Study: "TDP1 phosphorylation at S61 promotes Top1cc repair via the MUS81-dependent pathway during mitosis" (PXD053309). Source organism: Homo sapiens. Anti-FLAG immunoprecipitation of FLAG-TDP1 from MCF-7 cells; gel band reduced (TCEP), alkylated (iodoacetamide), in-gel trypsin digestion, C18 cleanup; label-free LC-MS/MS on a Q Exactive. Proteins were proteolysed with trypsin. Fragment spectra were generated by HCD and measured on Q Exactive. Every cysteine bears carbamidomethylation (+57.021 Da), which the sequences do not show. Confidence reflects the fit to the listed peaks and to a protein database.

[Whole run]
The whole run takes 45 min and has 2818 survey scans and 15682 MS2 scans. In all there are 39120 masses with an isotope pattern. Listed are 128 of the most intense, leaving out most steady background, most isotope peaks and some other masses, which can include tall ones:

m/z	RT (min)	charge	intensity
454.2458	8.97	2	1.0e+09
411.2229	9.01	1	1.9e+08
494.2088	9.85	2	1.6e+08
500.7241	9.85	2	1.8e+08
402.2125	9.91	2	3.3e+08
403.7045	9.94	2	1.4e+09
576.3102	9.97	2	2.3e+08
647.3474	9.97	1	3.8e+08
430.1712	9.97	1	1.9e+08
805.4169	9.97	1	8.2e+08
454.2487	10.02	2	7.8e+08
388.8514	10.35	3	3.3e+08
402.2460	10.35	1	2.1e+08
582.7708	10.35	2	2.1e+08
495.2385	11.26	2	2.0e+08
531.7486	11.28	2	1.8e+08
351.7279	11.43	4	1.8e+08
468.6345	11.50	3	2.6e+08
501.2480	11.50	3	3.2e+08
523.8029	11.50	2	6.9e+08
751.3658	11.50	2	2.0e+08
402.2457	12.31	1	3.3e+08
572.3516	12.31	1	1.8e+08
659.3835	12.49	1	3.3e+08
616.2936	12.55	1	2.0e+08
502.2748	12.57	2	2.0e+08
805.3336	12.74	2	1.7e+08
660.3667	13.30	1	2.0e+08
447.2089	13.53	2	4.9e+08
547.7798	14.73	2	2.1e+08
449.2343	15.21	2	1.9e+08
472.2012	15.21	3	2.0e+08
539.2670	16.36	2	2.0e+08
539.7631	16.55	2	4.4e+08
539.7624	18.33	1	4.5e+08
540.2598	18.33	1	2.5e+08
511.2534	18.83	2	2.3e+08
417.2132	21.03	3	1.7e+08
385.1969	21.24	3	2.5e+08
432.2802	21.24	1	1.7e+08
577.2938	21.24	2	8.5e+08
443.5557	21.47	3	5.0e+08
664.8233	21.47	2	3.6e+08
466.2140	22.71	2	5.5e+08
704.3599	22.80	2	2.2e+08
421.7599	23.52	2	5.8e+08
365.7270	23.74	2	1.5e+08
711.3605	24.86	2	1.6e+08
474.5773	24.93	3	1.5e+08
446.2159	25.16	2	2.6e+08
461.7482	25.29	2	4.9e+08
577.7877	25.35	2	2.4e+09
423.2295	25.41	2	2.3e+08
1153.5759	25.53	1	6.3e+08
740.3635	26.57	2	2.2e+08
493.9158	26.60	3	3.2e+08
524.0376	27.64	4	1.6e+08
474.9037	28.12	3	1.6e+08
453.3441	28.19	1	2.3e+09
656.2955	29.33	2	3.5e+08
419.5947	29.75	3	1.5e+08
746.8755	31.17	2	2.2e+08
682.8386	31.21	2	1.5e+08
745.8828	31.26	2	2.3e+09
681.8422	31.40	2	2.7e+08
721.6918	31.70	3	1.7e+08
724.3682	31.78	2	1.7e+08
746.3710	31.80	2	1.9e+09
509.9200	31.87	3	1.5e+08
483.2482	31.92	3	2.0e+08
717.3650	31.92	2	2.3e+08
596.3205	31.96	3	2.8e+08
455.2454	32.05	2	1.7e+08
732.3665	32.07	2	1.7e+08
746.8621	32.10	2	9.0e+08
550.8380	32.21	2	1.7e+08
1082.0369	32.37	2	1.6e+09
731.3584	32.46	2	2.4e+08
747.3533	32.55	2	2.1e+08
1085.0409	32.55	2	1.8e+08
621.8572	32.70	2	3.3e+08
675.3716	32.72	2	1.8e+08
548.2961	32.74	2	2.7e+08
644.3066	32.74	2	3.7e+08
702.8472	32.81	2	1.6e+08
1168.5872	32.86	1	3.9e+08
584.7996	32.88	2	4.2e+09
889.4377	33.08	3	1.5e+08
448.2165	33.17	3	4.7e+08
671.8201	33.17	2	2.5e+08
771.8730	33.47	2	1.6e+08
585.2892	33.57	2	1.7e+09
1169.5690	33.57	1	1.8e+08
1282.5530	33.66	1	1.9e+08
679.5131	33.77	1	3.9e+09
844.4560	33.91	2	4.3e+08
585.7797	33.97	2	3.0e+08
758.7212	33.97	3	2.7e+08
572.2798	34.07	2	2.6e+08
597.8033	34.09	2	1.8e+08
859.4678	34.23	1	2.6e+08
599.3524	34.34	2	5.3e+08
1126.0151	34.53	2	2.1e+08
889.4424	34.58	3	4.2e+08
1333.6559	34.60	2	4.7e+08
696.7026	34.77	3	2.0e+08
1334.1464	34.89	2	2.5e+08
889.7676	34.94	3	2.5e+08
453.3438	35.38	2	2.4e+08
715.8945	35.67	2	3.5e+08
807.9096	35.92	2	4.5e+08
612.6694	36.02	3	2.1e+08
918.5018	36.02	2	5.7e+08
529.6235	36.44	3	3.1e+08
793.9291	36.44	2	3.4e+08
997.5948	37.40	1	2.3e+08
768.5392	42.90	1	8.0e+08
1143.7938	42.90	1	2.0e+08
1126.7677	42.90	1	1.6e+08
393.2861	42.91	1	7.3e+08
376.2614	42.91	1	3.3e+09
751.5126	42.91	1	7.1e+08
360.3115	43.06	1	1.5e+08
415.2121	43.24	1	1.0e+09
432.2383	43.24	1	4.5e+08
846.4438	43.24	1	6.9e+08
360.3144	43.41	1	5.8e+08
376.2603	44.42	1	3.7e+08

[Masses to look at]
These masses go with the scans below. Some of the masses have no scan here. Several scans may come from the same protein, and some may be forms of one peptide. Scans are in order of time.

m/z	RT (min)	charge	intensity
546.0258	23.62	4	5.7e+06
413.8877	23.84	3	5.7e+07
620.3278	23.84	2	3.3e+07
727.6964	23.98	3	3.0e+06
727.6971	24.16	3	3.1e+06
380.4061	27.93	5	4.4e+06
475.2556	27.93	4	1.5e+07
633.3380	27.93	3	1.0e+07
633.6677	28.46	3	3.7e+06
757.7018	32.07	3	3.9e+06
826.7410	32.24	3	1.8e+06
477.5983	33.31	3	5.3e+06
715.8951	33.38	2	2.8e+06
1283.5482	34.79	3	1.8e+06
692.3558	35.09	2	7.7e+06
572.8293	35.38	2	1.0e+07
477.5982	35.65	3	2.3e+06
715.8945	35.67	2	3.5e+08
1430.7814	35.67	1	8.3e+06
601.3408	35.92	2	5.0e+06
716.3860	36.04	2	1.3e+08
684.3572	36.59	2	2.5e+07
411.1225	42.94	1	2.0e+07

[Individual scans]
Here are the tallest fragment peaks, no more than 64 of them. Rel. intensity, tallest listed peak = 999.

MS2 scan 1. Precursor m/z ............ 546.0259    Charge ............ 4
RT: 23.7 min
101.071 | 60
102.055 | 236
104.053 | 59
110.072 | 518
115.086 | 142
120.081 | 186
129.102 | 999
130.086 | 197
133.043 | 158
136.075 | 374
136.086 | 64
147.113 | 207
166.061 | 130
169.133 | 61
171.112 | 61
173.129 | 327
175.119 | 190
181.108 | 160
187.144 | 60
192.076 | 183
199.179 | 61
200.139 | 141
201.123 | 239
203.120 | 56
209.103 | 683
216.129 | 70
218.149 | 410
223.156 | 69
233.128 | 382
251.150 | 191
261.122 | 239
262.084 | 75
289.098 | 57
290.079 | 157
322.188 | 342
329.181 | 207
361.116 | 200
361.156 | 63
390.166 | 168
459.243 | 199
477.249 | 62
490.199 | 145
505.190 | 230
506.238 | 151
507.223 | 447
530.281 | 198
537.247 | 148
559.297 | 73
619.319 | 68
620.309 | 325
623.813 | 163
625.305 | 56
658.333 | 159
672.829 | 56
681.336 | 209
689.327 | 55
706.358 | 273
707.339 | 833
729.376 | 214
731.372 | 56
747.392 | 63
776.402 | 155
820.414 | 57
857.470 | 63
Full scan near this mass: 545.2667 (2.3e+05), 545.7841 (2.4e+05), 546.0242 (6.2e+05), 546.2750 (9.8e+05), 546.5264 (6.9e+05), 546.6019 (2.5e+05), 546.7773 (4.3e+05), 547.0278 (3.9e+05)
Assignments: y1 +K = 147.113, y2 +A = 218.149, y4 +CQ(+0.98) = 507.223, y5 +L = 620.309, y6 +S = 707.339, y7 +I = 820.414, b2 +AH = 209.103, b3 +L = 322.188, b4 +H = 459.243, b5 +A = 530.281, b6 +Q = 658.333, b7 +A = 729.376, b8 +K = 857.470, b10^2 +PY = 559.297, b11^2 +E = 623.813, b12^2 +N(+0.98) = 681.336, y1-H2O = 129.102, y1-NH3 = 130.086, y2-H2O = 200.139, y2-NH3 = 201.123, y3-H2O = 329.181, y4-NH3 = 490.199, y6-H2O = 689.327, b12-NH3^2 = 672.829, a2 = 181.108, int. HL-CO = 223.156, int. PY-CO = 233.128, int. HL = 251.150, int. PY = 261.122, int. CQ(+0.98)-CO = 262.084, int. CQ(+0.98) = 290.079, int. CQ(+0.98)A = 361.116, int. SLC = 361.156, int. PYE = 390.166, int. PYEN(+0.98) = 505.190, imm(Q) = 101.071, imm(E) = 102.055, imm(H) = 110.072, imm(C(cam)) = 133.043, imm(Y) = 136.075
Putative peptide: AHLHAQAKPYEN(+0.98)ISLCQ(+0.98)AK [medium] or AHLHAQAKPYENISLCQ(+0.98)AK at M+1 [very low]
The 1 Da shift has two readings: isotope or deamidation.

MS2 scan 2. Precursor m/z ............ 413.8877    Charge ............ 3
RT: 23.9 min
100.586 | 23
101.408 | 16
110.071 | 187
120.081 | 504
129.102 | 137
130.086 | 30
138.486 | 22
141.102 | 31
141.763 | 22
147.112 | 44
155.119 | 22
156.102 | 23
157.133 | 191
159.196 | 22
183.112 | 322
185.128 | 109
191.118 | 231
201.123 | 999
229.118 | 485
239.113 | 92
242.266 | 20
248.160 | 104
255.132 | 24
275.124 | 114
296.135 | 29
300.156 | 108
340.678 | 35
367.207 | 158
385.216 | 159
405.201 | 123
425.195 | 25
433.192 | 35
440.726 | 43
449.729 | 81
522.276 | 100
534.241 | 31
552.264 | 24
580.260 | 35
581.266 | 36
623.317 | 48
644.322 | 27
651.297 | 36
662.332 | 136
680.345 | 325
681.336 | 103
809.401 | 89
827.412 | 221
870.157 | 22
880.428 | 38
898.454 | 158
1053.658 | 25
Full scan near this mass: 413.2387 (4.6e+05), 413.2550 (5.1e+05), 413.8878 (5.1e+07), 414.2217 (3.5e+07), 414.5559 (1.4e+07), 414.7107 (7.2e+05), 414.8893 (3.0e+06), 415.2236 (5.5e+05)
Assignments: y1 +K = 147.112, y2 +T = 248.160, y3 +H = 385.216, y4 +H = 522.276, y5 +T = 623.317, y6 +G = 680.345, y6^2 = 340.678, y7 +F = 827.412, y8 +A = 898.454, y8^2 = 449.729, y8^3 = 300.156, b2 +LD = 229.118, y1-H2O = 129.102, y1-NH3 = 130.086, y3-H2O = 367.207, y6-H2O = 662.332, y7-H2O = 809.401, y7-H2O^2 = 405.201, y8-H2O^2 = 440.726, a2 = 201.123, int. IA-CO = 157.133, int. IA = 185.128, int. TH = 239.113, int. HH = 275.124, int. GTH = 296.135, int. GTHH = 433.192, imm(H) = 110.071, imm(F) = 120.081
Putative peptide: LDIAFGTHHTK [high]

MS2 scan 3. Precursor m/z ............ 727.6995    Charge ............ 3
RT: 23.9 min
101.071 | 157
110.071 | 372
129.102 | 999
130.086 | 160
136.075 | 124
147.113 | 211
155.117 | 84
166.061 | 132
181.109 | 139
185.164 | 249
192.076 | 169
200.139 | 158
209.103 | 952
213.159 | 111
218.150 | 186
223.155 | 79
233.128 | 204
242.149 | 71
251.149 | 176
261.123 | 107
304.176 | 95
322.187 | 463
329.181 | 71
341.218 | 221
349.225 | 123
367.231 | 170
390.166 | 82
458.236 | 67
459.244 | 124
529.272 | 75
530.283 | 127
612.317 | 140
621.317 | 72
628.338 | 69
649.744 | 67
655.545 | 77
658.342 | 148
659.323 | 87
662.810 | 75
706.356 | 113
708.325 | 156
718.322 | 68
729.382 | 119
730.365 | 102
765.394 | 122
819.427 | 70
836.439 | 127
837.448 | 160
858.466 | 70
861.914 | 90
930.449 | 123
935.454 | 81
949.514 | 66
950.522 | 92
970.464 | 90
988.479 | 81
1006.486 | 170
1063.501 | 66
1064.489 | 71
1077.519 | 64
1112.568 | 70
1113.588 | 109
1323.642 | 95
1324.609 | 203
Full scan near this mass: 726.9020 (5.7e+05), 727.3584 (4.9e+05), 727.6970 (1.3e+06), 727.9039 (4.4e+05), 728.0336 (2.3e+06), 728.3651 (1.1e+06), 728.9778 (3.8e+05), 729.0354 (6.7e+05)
Assignments: y1 +K = 147.113, y2 +A = 218.150, y8 = 935.454, y9 +E = 1064.489, y11 +PY = 1324.609, y11^2 = 662.810, y15^2 = 861.914, y16^2 +H = 930.449, b2 +AH = 209.103, b3 +L = 322.187, b4 +H = 459.244, b5 +A = 530.283, b6 +Q = 658.342, b7 +A = 729.382, y1-H2O = 129.102, y1-NH3 = 130.086, y2-H2O = 200.139, y3-H2O = 329.181, b3-H2O = 304.176, a2 = 181.109, int. PYE = 390.166, imm(Q) = 101.071, imm(H) = 110.071, imm(Y) = 136.075
Putative peptide: AHLHAQAKPYEN(+0.98)ISLCQ(+0.98)AK [low] or AHLHAQ(+0.98)AKPYEN(+0.98)ISLCQAK [very low]
The fragments leave the site open.

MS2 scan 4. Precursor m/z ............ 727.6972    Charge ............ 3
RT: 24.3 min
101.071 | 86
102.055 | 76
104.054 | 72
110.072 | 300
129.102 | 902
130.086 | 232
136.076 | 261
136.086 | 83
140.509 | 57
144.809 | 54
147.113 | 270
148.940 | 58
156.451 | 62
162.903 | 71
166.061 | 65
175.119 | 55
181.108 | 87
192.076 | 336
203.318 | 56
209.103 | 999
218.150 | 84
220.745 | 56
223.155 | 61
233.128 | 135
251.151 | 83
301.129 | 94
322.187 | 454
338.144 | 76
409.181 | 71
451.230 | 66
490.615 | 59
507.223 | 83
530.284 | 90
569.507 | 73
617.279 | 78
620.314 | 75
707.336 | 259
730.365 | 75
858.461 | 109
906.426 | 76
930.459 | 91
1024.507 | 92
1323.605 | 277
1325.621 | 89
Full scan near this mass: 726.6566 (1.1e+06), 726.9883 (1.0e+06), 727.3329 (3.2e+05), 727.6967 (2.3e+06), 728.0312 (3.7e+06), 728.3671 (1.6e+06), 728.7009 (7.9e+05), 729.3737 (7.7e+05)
Assignments: y1 +K = 147.113, y2 +A = 218.150, y4 +CQ(+0.98) = 507.223, y5 +L = 620.314, y6 +S = 707.336, y11 = 1323.605, y16^2 = 930.459, b2 +AH = 209.103, b3 +L = 322.187, b5 +HA = 530.284, b7 +Q(+0.98)A = 730.365, b8 +K = 858.461, y1-H2O = 129.102, y1-NH3 = 130.086, a2 = 181.108, int. HL-CO = 223.155, int. HL = 251.151, int. HAQ(+0.98) = 338.144, int. HAQ(+0.98)A = 409.181, int. LHAQ(+0.98) = 451.230, imm(E) = 102.055, imm(H) = 110.072, imm(Y) = 136.076
Putative peptide: AHLHAQ(+0.98)AKPYENISLCQ(+0.98)AK [fairly high]

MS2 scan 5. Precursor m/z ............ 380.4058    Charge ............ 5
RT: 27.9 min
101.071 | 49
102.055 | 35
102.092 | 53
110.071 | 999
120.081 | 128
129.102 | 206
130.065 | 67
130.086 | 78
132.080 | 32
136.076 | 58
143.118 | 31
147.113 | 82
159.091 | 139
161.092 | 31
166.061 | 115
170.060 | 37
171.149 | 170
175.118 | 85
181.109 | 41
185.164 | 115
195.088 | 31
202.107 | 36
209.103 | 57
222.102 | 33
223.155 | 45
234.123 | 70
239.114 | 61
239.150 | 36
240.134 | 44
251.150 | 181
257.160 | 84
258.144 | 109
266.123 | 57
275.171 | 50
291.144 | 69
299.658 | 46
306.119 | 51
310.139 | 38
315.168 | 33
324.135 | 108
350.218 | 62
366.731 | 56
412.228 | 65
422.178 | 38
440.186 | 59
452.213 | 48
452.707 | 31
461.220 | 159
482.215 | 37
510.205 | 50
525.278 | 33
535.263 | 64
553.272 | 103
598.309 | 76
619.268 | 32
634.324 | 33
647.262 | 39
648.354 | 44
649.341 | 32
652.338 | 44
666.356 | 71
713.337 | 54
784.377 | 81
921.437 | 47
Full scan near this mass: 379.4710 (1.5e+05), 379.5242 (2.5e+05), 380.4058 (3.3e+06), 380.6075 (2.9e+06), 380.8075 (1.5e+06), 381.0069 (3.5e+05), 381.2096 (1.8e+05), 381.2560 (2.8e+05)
Assignments: y1 +K = 147.113, y2 +Q = 275.171, y3 +H = 412.228, y4 +W = 598.309, y4^2 = 299.658, y5 +D = 713.337, y6 +A = 784.377, y7 +H = 921.437, y7^2 = 461.220, y1-H2O = 129.102, y1-NH3 = 130.086, y2-H2O = 257.160, y2-NH3 = 258.144, y4-NH3^2 = 291.144, y7-H2O^2 = 452.213, y7-NH3^2 = 452.707, a2 = 171.149, int. HA-CO = 181.109, int. HA = 209.103, int. IH-CO = 223.155, int. HT = 239.114, int. IH = 251.150, int. HQ = 266.123, int. SNL = 315.168, int. VIH = 350.218, int. HTSN = 440.186, int. HADW = 510.205, imm(Q) = 101.071, imm(H) = 110.071, imm(W) = 159.091
Putative peptide: VVIHTSNLIHADWHQK [fairly high]

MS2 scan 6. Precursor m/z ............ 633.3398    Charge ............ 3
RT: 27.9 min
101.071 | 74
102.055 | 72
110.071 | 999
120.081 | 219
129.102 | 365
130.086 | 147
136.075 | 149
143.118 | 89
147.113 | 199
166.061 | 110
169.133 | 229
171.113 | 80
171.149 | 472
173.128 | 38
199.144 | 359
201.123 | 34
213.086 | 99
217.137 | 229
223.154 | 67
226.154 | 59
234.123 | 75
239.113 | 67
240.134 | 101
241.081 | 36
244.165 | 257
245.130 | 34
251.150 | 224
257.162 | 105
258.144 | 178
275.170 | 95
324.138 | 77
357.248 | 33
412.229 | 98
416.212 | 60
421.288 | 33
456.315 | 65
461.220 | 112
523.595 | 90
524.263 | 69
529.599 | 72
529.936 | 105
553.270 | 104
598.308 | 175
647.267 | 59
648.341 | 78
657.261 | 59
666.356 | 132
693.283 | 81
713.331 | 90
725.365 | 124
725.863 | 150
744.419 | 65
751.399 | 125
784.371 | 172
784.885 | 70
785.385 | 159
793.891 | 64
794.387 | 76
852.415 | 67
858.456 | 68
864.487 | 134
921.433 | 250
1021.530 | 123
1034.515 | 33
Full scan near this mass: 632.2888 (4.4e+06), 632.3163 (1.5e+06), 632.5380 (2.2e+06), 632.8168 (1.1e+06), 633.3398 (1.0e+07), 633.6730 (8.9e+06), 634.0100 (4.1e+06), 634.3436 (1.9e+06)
The same neutral mass as scan 5, at another charge and at about the same time. Recurring here: that scan's y1, y2, y3, y4, y5, y6, y7 and y7^2.
Assignments: y1 +K = 147.113, y2 +Q = 275.170, y3 +H = 412.229, y4 +W = 598.308, y5 +D = 713.331, y6 +A = 784.371, y7 +H = 921.433, y7^2 = 461.220, y8 +I = 1034.515, y12^2 = 725.365, y13^2 +H = 793.891, y13^3 = 529.599, b2 +VV = 199.144, b7 = 751.399, b8 +L = 864.487, y1-H2O = 129.102, y1-NH3 = 130.086, y2-H2O = 257.162, y2-NH3 = 258.144, y13-H2O^2 = 784.885, y13-NH3^2 = 785.385, a2 = 171.149, int. IH-CO = 223.154, int. HT = 239.113, int. IH = 251.150, int. TSNL = 416.212, imm(Q) = 101.071, imm(H) = 110.071, y13^3 13C = 529.936, y12^2 13C = 725.863, y13^2 13C = 794.387
Putative peptide: VVIHTSNLIHADWHQK [high]

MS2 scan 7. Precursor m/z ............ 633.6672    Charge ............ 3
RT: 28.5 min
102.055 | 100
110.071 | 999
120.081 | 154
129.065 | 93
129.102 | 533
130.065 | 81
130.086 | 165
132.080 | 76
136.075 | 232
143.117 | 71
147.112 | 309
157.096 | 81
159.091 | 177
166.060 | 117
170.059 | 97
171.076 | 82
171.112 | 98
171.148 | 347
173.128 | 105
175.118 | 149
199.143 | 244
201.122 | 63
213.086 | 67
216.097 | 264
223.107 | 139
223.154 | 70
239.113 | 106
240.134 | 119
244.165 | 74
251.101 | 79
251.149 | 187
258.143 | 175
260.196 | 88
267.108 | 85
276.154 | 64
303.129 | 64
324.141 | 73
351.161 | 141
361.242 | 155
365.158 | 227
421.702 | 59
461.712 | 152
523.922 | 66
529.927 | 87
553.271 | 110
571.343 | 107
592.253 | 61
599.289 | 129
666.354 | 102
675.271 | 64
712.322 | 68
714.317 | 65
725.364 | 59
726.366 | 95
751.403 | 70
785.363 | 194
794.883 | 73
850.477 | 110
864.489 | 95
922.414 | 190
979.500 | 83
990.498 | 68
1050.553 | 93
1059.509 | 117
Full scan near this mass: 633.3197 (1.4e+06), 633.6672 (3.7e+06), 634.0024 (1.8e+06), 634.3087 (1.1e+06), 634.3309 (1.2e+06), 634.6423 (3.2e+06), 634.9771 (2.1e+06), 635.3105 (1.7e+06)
Against scan 6, this peptide measures about 0.98 Da heavier. Shared peaks include that scan's b2, b7, b8 and y1. Moved by the same mass, divided by the ion's charge: scan 6's y2 to 276.154, y4 to 599.289, y5 to 714.317, y7 to 922.414, y7^2 to 461.712.
Assignments: y1 +K = 147.112, y2 +Q(+0.98) = 276.154, y4 +WH = 599.289, y5 +D = 714.317, y7 +HA = 922.414, y7^2 = 461.712, y13^3 = 529.927, b2 +VV = 199.143, b7 = 751.403, b8 +L = 864.489, y1-H2O = 129.102, y1-NH3 = 130.086, y2-H2O = 258.143, a2 = 171.148, int. TSN = 303.129, imm(H) = 110.071, imm(W) = 159.091
Putative peptide: VVIHTSNLIHADWHQ(+0.98)K [high]

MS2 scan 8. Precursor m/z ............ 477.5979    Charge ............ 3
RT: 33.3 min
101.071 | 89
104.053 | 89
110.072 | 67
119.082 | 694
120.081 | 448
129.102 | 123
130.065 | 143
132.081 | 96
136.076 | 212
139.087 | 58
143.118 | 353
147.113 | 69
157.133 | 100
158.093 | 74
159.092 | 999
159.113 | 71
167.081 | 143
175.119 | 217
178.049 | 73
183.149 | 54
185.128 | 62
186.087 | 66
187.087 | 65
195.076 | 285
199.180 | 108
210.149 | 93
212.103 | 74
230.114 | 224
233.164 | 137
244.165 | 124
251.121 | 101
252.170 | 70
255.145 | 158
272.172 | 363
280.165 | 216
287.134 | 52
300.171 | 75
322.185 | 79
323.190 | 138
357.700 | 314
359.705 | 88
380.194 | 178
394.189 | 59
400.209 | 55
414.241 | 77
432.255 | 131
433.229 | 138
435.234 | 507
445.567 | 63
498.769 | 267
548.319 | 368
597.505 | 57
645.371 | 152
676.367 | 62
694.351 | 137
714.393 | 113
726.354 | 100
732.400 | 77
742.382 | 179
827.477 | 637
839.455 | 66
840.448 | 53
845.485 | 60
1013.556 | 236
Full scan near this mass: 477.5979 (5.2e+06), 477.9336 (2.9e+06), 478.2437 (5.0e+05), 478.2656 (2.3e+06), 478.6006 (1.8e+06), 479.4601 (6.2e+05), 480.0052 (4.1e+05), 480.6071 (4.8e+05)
Assignments: y1 +R = 175.119, y2 +P = 272.172, y3 +Y = 435.234, y4 +L = 548.319, y5 +P = 645.371, y5^2 = 323.190, y6 +S = 732.400, y7 +L = 845.485, b2 +TQ = 230.114, b3 +G = 287.134, y1-NH3 = 158.093, y2-NH3 = 255.145, y6-H2O = 714.393, y6-H2O^2 = 357.700, y7-H2O = 827.477, y7-H2O^2 = 414.241, y8-H2O = 1013.556, b2-H2O = 212.103, int. QG = 186.087, int. IW = 300.171, imm(Q) = 101.071, imm(Y) = 136.076, imm(W) = 159.092
Putative peptide: TQGIWLSPLYPR [high]

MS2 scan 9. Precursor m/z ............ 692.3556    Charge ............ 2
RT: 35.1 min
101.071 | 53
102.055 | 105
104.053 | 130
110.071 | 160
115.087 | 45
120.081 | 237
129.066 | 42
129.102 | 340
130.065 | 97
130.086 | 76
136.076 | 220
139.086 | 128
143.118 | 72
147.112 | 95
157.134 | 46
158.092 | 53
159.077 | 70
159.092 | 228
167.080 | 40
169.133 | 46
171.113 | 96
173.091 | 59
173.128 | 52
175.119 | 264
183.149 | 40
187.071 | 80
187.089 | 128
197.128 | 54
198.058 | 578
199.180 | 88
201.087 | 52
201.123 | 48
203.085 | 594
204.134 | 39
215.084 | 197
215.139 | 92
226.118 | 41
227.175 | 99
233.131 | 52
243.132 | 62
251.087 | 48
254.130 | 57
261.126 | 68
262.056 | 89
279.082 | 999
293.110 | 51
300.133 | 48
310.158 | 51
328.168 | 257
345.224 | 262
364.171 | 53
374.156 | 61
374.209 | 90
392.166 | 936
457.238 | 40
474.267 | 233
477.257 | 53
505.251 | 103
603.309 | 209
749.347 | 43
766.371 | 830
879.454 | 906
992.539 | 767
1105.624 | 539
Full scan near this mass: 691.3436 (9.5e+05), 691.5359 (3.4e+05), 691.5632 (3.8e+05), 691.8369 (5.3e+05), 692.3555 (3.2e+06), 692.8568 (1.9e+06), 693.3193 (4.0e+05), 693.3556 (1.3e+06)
Assignments: y1 +R = 175.119, y3 +GL = 345.224, y4 +E = 474.267, y5 +E = 603.309, y6 +Y = 766.371, y7 +L = 879.454, y8 +L = 992.539, y9 +L = 1105.624, b2 +MM(+15.99) = 279.082, b3 +L = 392.166, b4 +L = 505.251, y1-NH3 = 158.092, y4-NH3 = 457.238, y6-NH3 = 749.347, b2-CH4SO = 215.084, b3-CH4SO = 328.168, b3-H2O = 374.156, a2 = 251.087, a3 = 364.171, a4 = 477.257, int. GL-CO = 143.118, int. EG-CO = 159.077, int. GL = 171.113, int. EG = 187.071, int. LL-CO = 199.180, int. LL = 227.175, int. M(+15.99)L-CO = 233.131, int. M(+15.99)L = 261.126, int. YE = 293.110, int. M(+15.99)LL = 374.209, imm(E) = 102.055, imm(M) = 104.053, imm(Y) = 136.076
Putative peptide: MM(+15.99)LLLYEEGLR [medium] or M(+15.99)MLLLYEEGLR [very low]
The fragments leave the site open.

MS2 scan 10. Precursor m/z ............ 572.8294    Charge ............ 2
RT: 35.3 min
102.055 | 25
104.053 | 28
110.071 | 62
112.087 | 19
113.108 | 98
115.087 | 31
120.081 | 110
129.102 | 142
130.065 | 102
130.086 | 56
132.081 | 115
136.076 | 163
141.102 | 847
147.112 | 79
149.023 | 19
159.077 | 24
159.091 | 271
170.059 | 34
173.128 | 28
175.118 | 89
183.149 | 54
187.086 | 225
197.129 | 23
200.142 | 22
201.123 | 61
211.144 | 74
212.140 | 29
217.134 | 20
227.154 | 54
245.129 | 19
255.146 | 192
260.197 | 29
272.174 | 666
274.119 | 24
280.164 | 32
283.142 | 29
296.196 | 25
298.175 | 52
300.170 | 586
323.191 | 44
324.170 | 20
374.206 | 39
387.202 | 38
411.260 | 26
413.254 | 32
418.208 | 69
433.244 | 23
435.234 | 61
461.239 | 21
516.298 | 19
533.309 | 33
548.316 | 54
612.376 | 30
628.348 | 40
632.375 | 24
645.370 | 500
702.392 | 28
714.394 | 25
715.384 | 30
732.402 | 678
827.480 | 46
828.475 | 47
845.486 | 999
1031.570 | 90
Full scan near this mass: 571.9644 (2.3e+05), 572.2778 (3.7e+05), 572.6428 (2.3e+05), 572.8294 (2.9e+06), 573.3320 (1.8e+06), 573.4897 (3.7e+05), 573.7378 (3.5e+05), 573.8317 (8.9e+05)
Relative to scan 8, this peptide measures about 286.13 Da lighter. The peaks in common include scan 8's y1, y2, y3, y4, y5, y5^2, y6 and y7.
Assignments: y1 +R = 175.118, y2 +P = 272.174, y3 +Y = 435.234, y4 +L = 548.316, y5 +P = 645.370, y5^2 = 323.191, y6 +S = 732.402, y7 +L = 845.486, y8 +W = 1031.570, b2 +IW = 300.170, b3 +L = 413.254, y2-NH3 = 255.146, y3-NH3 = 418.208, y5-NH3 = 628.348, y6-H2O = 714.394, y7-H2O = 827.480, int. LS-CO = 173.128, int. PL-CO = 183.149, int. LS = 201.123, int. PL = 211.144, int. LSP-H2O = 280.164, int. LSP = 298.175, int. PLY = 374.206, int. WLS = 387.202, int. LSPL = 411.260, int. SPLY = 461.239, imm(R-NH3) = 112.087, imm(Y) = 136.076, imm(W) = 159.091, y7-H2O 13C = 828.475
Putative peptide: IWLSPLYPR [high]

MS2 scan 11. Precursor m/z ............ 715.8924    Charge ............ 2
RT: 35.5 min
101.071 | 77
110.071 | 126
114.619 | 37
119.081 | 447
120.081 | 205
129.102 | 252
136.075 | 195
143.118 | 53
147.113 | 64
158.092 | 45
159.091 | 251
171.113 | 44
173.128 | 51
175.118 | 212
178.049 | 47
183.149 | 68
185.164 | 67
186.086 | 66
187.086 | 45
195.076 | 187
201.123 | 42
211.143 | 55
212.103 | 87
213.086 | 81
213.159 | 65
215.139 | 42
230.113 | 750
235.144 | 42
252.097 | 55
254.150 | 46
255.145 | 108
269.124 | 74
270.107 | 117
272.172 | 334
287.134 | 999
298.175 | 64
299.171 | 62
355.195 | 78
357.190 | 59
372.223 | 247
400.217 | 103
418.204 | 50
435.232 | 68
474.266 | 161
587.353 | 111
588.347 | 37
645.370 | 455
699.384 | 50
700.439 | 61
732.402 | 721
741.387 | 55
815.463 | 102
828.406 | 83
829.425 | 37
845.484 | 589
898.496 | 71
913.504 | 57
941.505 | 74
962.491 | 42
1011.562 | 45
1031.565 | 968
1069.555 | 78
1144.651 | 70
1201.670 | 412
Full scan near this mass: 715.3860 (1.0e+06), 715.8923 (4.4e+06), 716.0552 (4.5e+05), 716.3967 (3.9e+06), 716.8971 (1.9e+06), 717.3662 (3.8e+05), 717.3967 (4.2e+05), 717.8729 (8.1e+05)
Same neutral mass as scan 8, at another charge, but 2 min later. Shared peaks include that scan's b2, b3, y1, y2, y3, y5, y6 and y7.
Assignments: y1 +R = 175.118, y2 +P = 272.172, y3 +Y = 435.232, y5 +PL = 645.370, y6 +S = 732.402, y7 +L = 845.484, y8 +W = 1031.565, y9 +I = 1144.651, y10 +G = 1201.670, b2 +TQ = 230.113, b3 +G = 287.134, b4 +I = 400.217, b6 +WL = 699.384, y1-NH3 = 158.092, y2-NH3 = 255.145, y3-NH3 = 418.204, b2-H2O = 212.103, b2-NH3 = 213.086, b3-H2O = 269.124, b3-NH3 = 270.107, a4 = 372.223, int. GI-CO = 143.118, int. GI = 171.113, int. LS-CO = 173.128, int. PL-CO = 183.149, int. QG = 186.086, int. LS = 201.123, int. PL = 211.143, int. LSP = 298.175, int. QGI = 299.171, int. GIW = 357.190, imm(Q) = 101.071, imm(Y) = 136.075, imm(W) = 159.091
Putative peptide: TQGIWLSPLYPR [high]

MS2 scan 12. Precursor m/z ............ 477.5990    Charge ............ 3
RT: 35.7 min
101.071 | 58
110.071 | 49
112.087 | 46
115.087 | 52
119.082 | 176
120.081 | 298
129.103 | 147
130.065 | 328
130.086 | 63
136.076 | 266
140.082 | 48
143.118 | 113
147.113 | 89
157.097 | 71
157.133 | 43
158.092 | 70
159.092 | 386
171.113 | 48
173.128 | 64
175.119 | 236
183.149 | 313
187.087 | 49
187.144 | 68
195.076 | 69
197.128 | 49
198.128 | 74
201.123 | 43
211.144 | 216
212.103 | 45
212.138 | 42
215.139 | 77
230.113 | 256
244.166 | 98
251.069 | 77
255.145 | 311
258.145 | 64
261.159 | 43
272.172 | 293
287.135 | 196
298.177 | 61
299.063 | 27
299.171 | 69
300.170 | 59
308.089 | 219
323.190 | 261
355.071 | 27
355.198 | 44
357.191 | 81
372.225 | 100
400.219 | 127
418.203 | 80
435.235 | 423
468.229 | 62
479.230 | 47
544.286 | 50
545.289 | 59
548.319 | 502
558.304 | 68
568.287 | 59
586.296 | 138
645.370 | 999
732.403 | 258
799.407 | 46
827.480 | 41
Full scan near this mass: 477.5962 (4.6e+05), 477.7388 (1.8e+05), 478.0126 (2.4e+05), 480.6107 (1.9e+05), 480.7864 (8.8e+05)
Same precursor as scan 8, but 2 min later. The peaks in common include scan 8's b3, y1, y2, y3, y4, y5, y5^2 and y6.
Assignments: y1 +R = 175.119, y2 +P = 272.172, y3 +Y = 435.235, y4 +L = 548.319, y5 +P = 645.370, y5^2 = 323.190, y6 +S = 732.403, b2 +TQ = 230.113, b3 +G = 287.135, b4 +I = 400.219, b5 +W = 586.296, y1-NH3 = 158.092, y2-NH3 = 255.145, y7-H2O = 827.480, b2-H2O = 212.103, b5-H2O = 568.287, a4 = 372.225, a5 = 558.304, int. GI-CO = 143.118, int. GI = 171.113, int. LS-CO = 173.128, int. PL-CO = 183.149, int. LS = 201.123, int. PL = 211.144, int. LSP = 298.177, int. QGI = 299.171, int. IW = 300.170, int. GIW = 357.191, imm(Q) = 101.071, imm(R-NH3) = 112.087, imm(Y) = 136.076, imm(W) = 159.092
Putative peptide: TQGIWLSPLYPR [high]

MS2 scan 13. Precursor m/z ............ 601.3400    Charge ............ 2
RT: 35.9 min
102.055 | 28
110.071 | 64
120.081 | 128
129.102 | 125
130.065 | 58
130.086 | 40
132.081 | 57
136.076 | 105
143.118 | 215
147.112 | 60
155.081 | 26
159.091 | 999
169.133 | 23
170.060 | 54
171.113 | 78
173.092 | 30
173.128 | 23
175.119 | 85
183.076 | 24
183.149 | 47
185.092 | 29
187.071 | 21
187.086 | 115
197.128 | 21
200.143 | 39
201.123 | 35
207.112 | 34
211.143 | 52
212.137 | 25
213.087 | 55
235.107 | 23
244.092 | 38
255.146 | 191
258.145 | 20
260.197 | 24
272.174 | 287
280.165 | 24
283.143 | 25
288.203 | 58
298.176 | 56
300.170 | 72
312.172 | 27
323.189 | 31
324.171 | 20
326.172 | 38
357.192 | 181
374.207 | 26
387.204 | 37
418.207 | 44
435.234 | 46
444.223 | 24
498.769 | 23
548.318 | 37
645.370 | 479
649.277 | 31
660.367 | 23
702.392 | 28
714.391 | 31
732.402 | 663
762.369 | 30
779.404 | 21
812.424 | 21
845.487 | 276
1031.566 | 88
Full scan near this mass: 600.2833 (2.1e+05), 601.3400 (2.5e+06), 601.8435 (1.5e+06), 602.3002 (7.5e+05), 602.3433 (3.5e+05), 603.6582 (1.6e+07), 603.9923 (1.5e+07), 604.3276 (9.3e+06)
Relative to scan 10, the neutral mass is about 57.02 Da heavier. Recurring here: scan 10's y2, y3, y4, y5, y5^2, y6, y7 and y8. Moved by the same mass: that scan's b2 to 357.192 (b3 here).
Assignments: y1 +R = 175.119, y2 +P = 272.174, y3 +Y = 435.234, y4 +L = 548.318, y5 +P = 645.370, y5^2 = 323.189, y6 +S = 732.402, y7 +L = 845.487, y8 +W = 1031.566, b2 +GI = 171.113, b3 +W = 357.192, y2-NH3 = 255.146, y3-NH3 = 418.207, y6-H2O = 714.391, a2 = 143.118, int. LS-CO = 173.128, int. PL-CO = 183.149, int. SP = 185.092, int. LS = 201.123, int. PL = 211.143, int. LSP-H2O = 280.165, int. LSP = 298.176, int. IW = 300.170, int. PLY = 374.207, int. WLS = 387.204, imm(Y) = 136.076, imm(W) = 159.091
Putative peptide: GIWLSPLYPR [high]

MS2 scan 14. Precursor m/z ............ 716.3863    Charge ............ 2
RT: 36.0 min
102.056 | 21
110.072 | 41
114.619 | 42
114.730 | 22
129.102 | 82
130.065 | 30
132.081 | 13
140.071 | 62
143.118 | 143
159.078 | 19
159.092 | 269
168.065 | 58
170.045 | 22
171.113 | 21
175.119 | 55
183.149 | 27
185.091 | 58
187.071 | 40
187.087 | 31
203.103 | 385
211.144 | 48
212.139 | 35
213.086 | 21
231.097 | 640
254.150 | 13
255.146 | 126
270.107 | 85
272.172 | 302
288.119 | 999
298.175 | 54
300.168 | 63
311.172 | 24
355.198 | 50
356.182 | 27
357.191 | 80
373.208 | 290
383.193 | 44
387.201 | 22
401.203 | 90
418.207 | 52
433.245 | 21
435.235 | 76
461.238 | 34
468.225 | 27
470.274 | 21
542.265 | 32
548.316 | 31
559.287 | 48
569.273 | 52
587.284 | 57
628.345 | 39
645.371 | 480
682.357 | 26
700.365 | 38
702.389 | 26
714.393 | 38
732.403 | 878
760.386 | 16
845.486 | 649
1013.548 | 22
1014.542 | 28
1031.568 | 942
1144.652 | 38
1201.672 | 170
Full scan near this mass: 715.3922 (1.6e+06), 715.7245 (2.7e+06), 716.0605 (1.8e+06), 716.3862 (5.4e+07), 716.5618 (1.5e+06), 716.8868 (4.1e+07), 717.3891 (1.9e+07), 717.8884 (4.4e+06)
Against scan 12, this peptide measures about 0.98 Da heavier. Shared peaks include scan 12's y1, y2, y3, y4, y5 and y6. Moved by the same mass: scan 12's b2 to 231.097, b3 to 288.119, b4 to 401.203, b5 to 587.284.
Assignments: y1 +R = 175.119, y2 +P = 272.172, y3 +Y = 435.235, y4 +L = 548.316, y5 +P = 645.371, y6 +S = 732.403, y7 +L = 845.486, y8 +W = 1031.568, y9 +I = 1144.652, y10 +G = 1201.672, b2 +TQ(+0.98) = 231.097, b3 +G = 288.119, b4 +I = 401.203, b5 +W = 587.284, b6 +L = 700.365, y2-NH3 = 255.146, y3-NH3 = 418.207, y5-NH3 = 628.345, y6-H2O = 714.393, y8-H2O = 1013.548, y8-NH3 = 1014.542, b2-H2O = 213.086, b3-H2O = 270.107, b4-H2O = 383.193, b5-H2O = 569.273, b6-H2O = 682.357, a2 = 203.103, a4 = 373.208, a5 = 559.287, int. GI-CO = 143.118, int. Q(+0.98)G-CO = 159.078, int. GI = 171.113, int. PL-CO = 183.149, int. SP = 185.091, int. Q(+0.98)G = 187.071, int. PL = 211.144, int. LSP = 298.175, int. IW = 300.168, int. GIW = 357.191, int. WLS = 387.201, int. SPLY = 461.238, int. GIWL = 470.274, imm(W) = 159.092
Putative peptide: TQ(+0.98)GIWLSPLYPR [high]

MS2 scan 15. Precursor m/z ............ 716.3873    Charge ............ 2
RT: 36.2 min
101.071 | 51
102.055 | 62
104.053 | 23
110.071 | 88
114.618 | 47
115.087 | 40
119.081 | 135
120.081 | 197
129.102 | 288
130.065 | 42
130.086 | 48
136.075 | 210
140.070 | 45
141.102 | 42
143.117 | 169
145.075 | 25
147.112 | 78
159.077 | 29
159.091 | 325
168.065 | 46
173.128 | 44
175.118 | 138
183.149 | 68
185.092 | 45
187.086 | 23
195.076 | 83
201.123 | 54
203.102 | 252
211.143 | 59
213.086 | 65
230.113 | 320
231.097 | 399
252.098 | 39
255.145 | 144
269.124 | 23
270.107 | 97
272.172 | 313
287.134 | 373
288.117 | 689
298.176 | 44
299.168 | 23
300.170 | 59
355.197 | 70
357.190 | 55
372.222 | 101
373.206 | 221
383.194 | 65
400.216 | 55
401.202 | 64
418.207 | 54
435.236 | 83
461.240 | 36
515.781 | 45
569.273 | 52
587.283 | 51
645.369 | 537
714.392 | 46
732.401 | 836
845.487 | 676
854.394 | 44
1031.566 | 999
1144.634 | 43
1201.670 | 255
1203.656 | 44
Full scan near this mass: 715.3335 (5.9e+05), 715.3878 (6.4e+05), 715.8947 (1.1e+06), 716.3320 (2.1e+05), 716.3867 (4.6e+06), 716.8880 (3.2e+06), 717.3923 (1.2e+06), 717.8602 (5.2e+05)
The same precursor as scan 14 and at about the same time. Recurring here: scan 14's y1, y2, y3, y5, y6, y7, y8 and y10.
Assignments: y1 +R = 175.118, y2 +P = 272.172, y3 +Y = 435.236, y5 +PL = 645.369, y6 +S = 732.401, y7 +L = 845.487, y8 +W = 1031.566, y10 +GI = 1201.670, b2 +TQ(+0.98) = 231.097, b3 +G = 288.117, b4 +I = 401.202, b5 +W = 587.283, y2-NH3 = 255.145, y3-NH3 = 418.207, y6-H2O = 714.392, b2-H2O = 213.086, b3-H2O = 270.107, b4-H2O = 383.194, b5-H2O = 569.273, a2 = 203.102, a4 = 373.206, int. LS-CO = 173.128, int. PL-CO = 183.149, int. SP = 185.092, int. LS = 201.123, int. PL = 211.143, int. LSP = 298.176, int. IW = 300.170, int. GIW = 357.190, int. SPLY = 461.240, imm(Y) = 136.075, imm(W) = 159.091
Putative peptide: TQ(+0.98)GIWLSPLYPR [high]

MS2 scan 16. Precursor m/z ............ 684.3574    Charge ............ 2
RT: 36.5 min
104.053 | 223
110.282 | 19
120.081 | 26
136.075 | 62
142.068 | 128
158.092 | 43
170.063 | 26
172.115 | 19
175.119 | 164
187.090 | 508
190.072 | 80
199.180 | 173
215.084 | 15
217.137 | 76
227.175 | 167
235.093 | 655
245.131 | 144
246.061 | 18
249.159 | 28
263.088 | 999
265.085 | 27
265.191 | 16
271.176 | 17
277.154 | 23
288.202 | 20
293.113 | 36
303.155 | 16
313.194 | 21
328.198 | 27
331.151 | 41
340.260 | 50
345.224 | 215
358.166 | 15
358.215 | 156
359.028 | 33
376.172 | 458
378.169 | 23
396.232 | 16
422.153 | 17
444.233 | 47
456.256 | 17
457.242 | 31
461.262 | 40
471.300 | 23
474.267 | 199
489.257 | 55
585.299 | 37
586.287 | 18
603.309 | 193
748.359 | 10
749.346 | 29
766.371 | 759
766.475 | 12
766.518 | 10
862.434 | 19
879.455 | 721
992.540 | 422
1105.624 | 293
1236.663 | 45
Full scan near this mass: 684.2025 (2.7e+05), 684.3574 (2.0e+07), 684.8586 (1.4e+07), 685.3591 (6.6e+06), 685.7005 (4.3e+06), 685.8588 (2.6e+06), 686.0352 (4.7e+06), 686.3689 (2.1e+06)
Assignments: y1 +R = 175.119, y2 +L = 288.202, y3 +G = 345.224, y4 +E = 474.267, y5 +E = 603.309, y6 +Y = 766.371, y7 +L = 879.455, y8 +L = 992.540, y9 +L = 1105.624, y10 +M = 1236.663, b2 +MM = 263.088, b3 +L = 376.172, b4 +L = 489.257, y1-NH3 = 158.092, y2-NH3 = 271.176, y3-NH3 = 328.198, y4-H2O = 456.256, y4-NH3 = 457.242, y5-H2O = 585.299, y5-NH3 = 586.287, y6-H2O = 748.359, y6-NH3 = 749.346, y7-NH3 = 862.434, a2 = 235.093, a4 = 461.262, int. LL-CO = 199.180, int. ML-CO = 217.137, int. LL = 227.175, int. ML = 245.131, int. LY-CO = 249.159, int. LY = 277.154, int. YE = 293.113, int. LLL = 340.260, int. MLL = 358.215, int. YEE = 422.153, int. MLLL = 471.300, imm(M) = 104.053, imm(Y) = 136.075
Putative peptide: MMLLLYEEGLR [high]

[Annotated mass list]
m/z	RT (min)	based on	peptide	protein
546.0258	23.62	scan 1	AHLHAQAKPYEN(+0.98)ISLCQ(+0.98)AK (uncertain)	TDP1
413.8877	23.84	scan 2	LDIAFGTHHTK	TDP1
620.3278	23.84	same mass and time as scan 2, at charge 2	LDIAFGTHHTK	TDP1
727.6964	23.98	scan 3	AHLHAQAKPYEN(+0.98)ISLCQ(+0.98)AK (only a guess)	TDP1, if the peptide is right
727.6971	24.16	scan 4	AHLHAQ(+0.98)AKPYENISLCQ(+0.98)AK	TDP1
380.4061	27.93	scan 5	VVIHTSNLIHADWHQK	TDP1
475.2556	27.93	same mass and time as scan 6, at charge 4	VVIHTSNLIHADWHQK	TDP1
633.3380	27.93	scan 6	VVIHTSNLIHADWHQK	TDP1
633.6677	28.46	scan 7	VVIHTSNLIHADWHQ(+0.98)K	TDP1
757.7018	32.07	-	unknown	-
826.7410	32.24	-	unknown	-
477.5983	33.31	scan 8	TQGIWLSPLYPR	TDP1
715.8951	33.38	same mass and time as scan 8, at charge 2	TQGIWLSPLYPR	TDP1
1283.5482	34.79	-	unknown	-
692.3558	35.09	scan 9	MM(+15.99)LLLYEEGLR (site uncertain)	TDP1
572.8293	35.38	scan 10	IWLSPLYPR	TDP1
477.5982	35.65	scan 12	TQGIWLSPLYPR	TDP1
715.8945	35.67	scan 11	TQGIWLSPLYPR	TDP1
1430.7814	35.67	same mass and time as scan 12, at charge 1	TQGIWLSPLYPR	TDP1
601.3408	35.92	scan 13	GIWLSPLYPR	TDP1
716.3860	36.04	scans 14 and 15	TQ(+0.98)GIWLSPLYPR	TDP1
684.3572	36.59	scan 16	MMLLLYEEGLR	TDP1
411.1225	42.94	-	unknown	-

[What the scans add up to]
- Scans 1, 2, 4, 5, 6, 7, 8, 9, 10, 11, 12, 13, 14, 15 and 16: 7 peptides of Tyrosyl-DNA phosphodiesterase 1 (TDP1, Q9NUW8). These scans cover residues 236-304 of its 608 residues. Scan 3 may belong here too.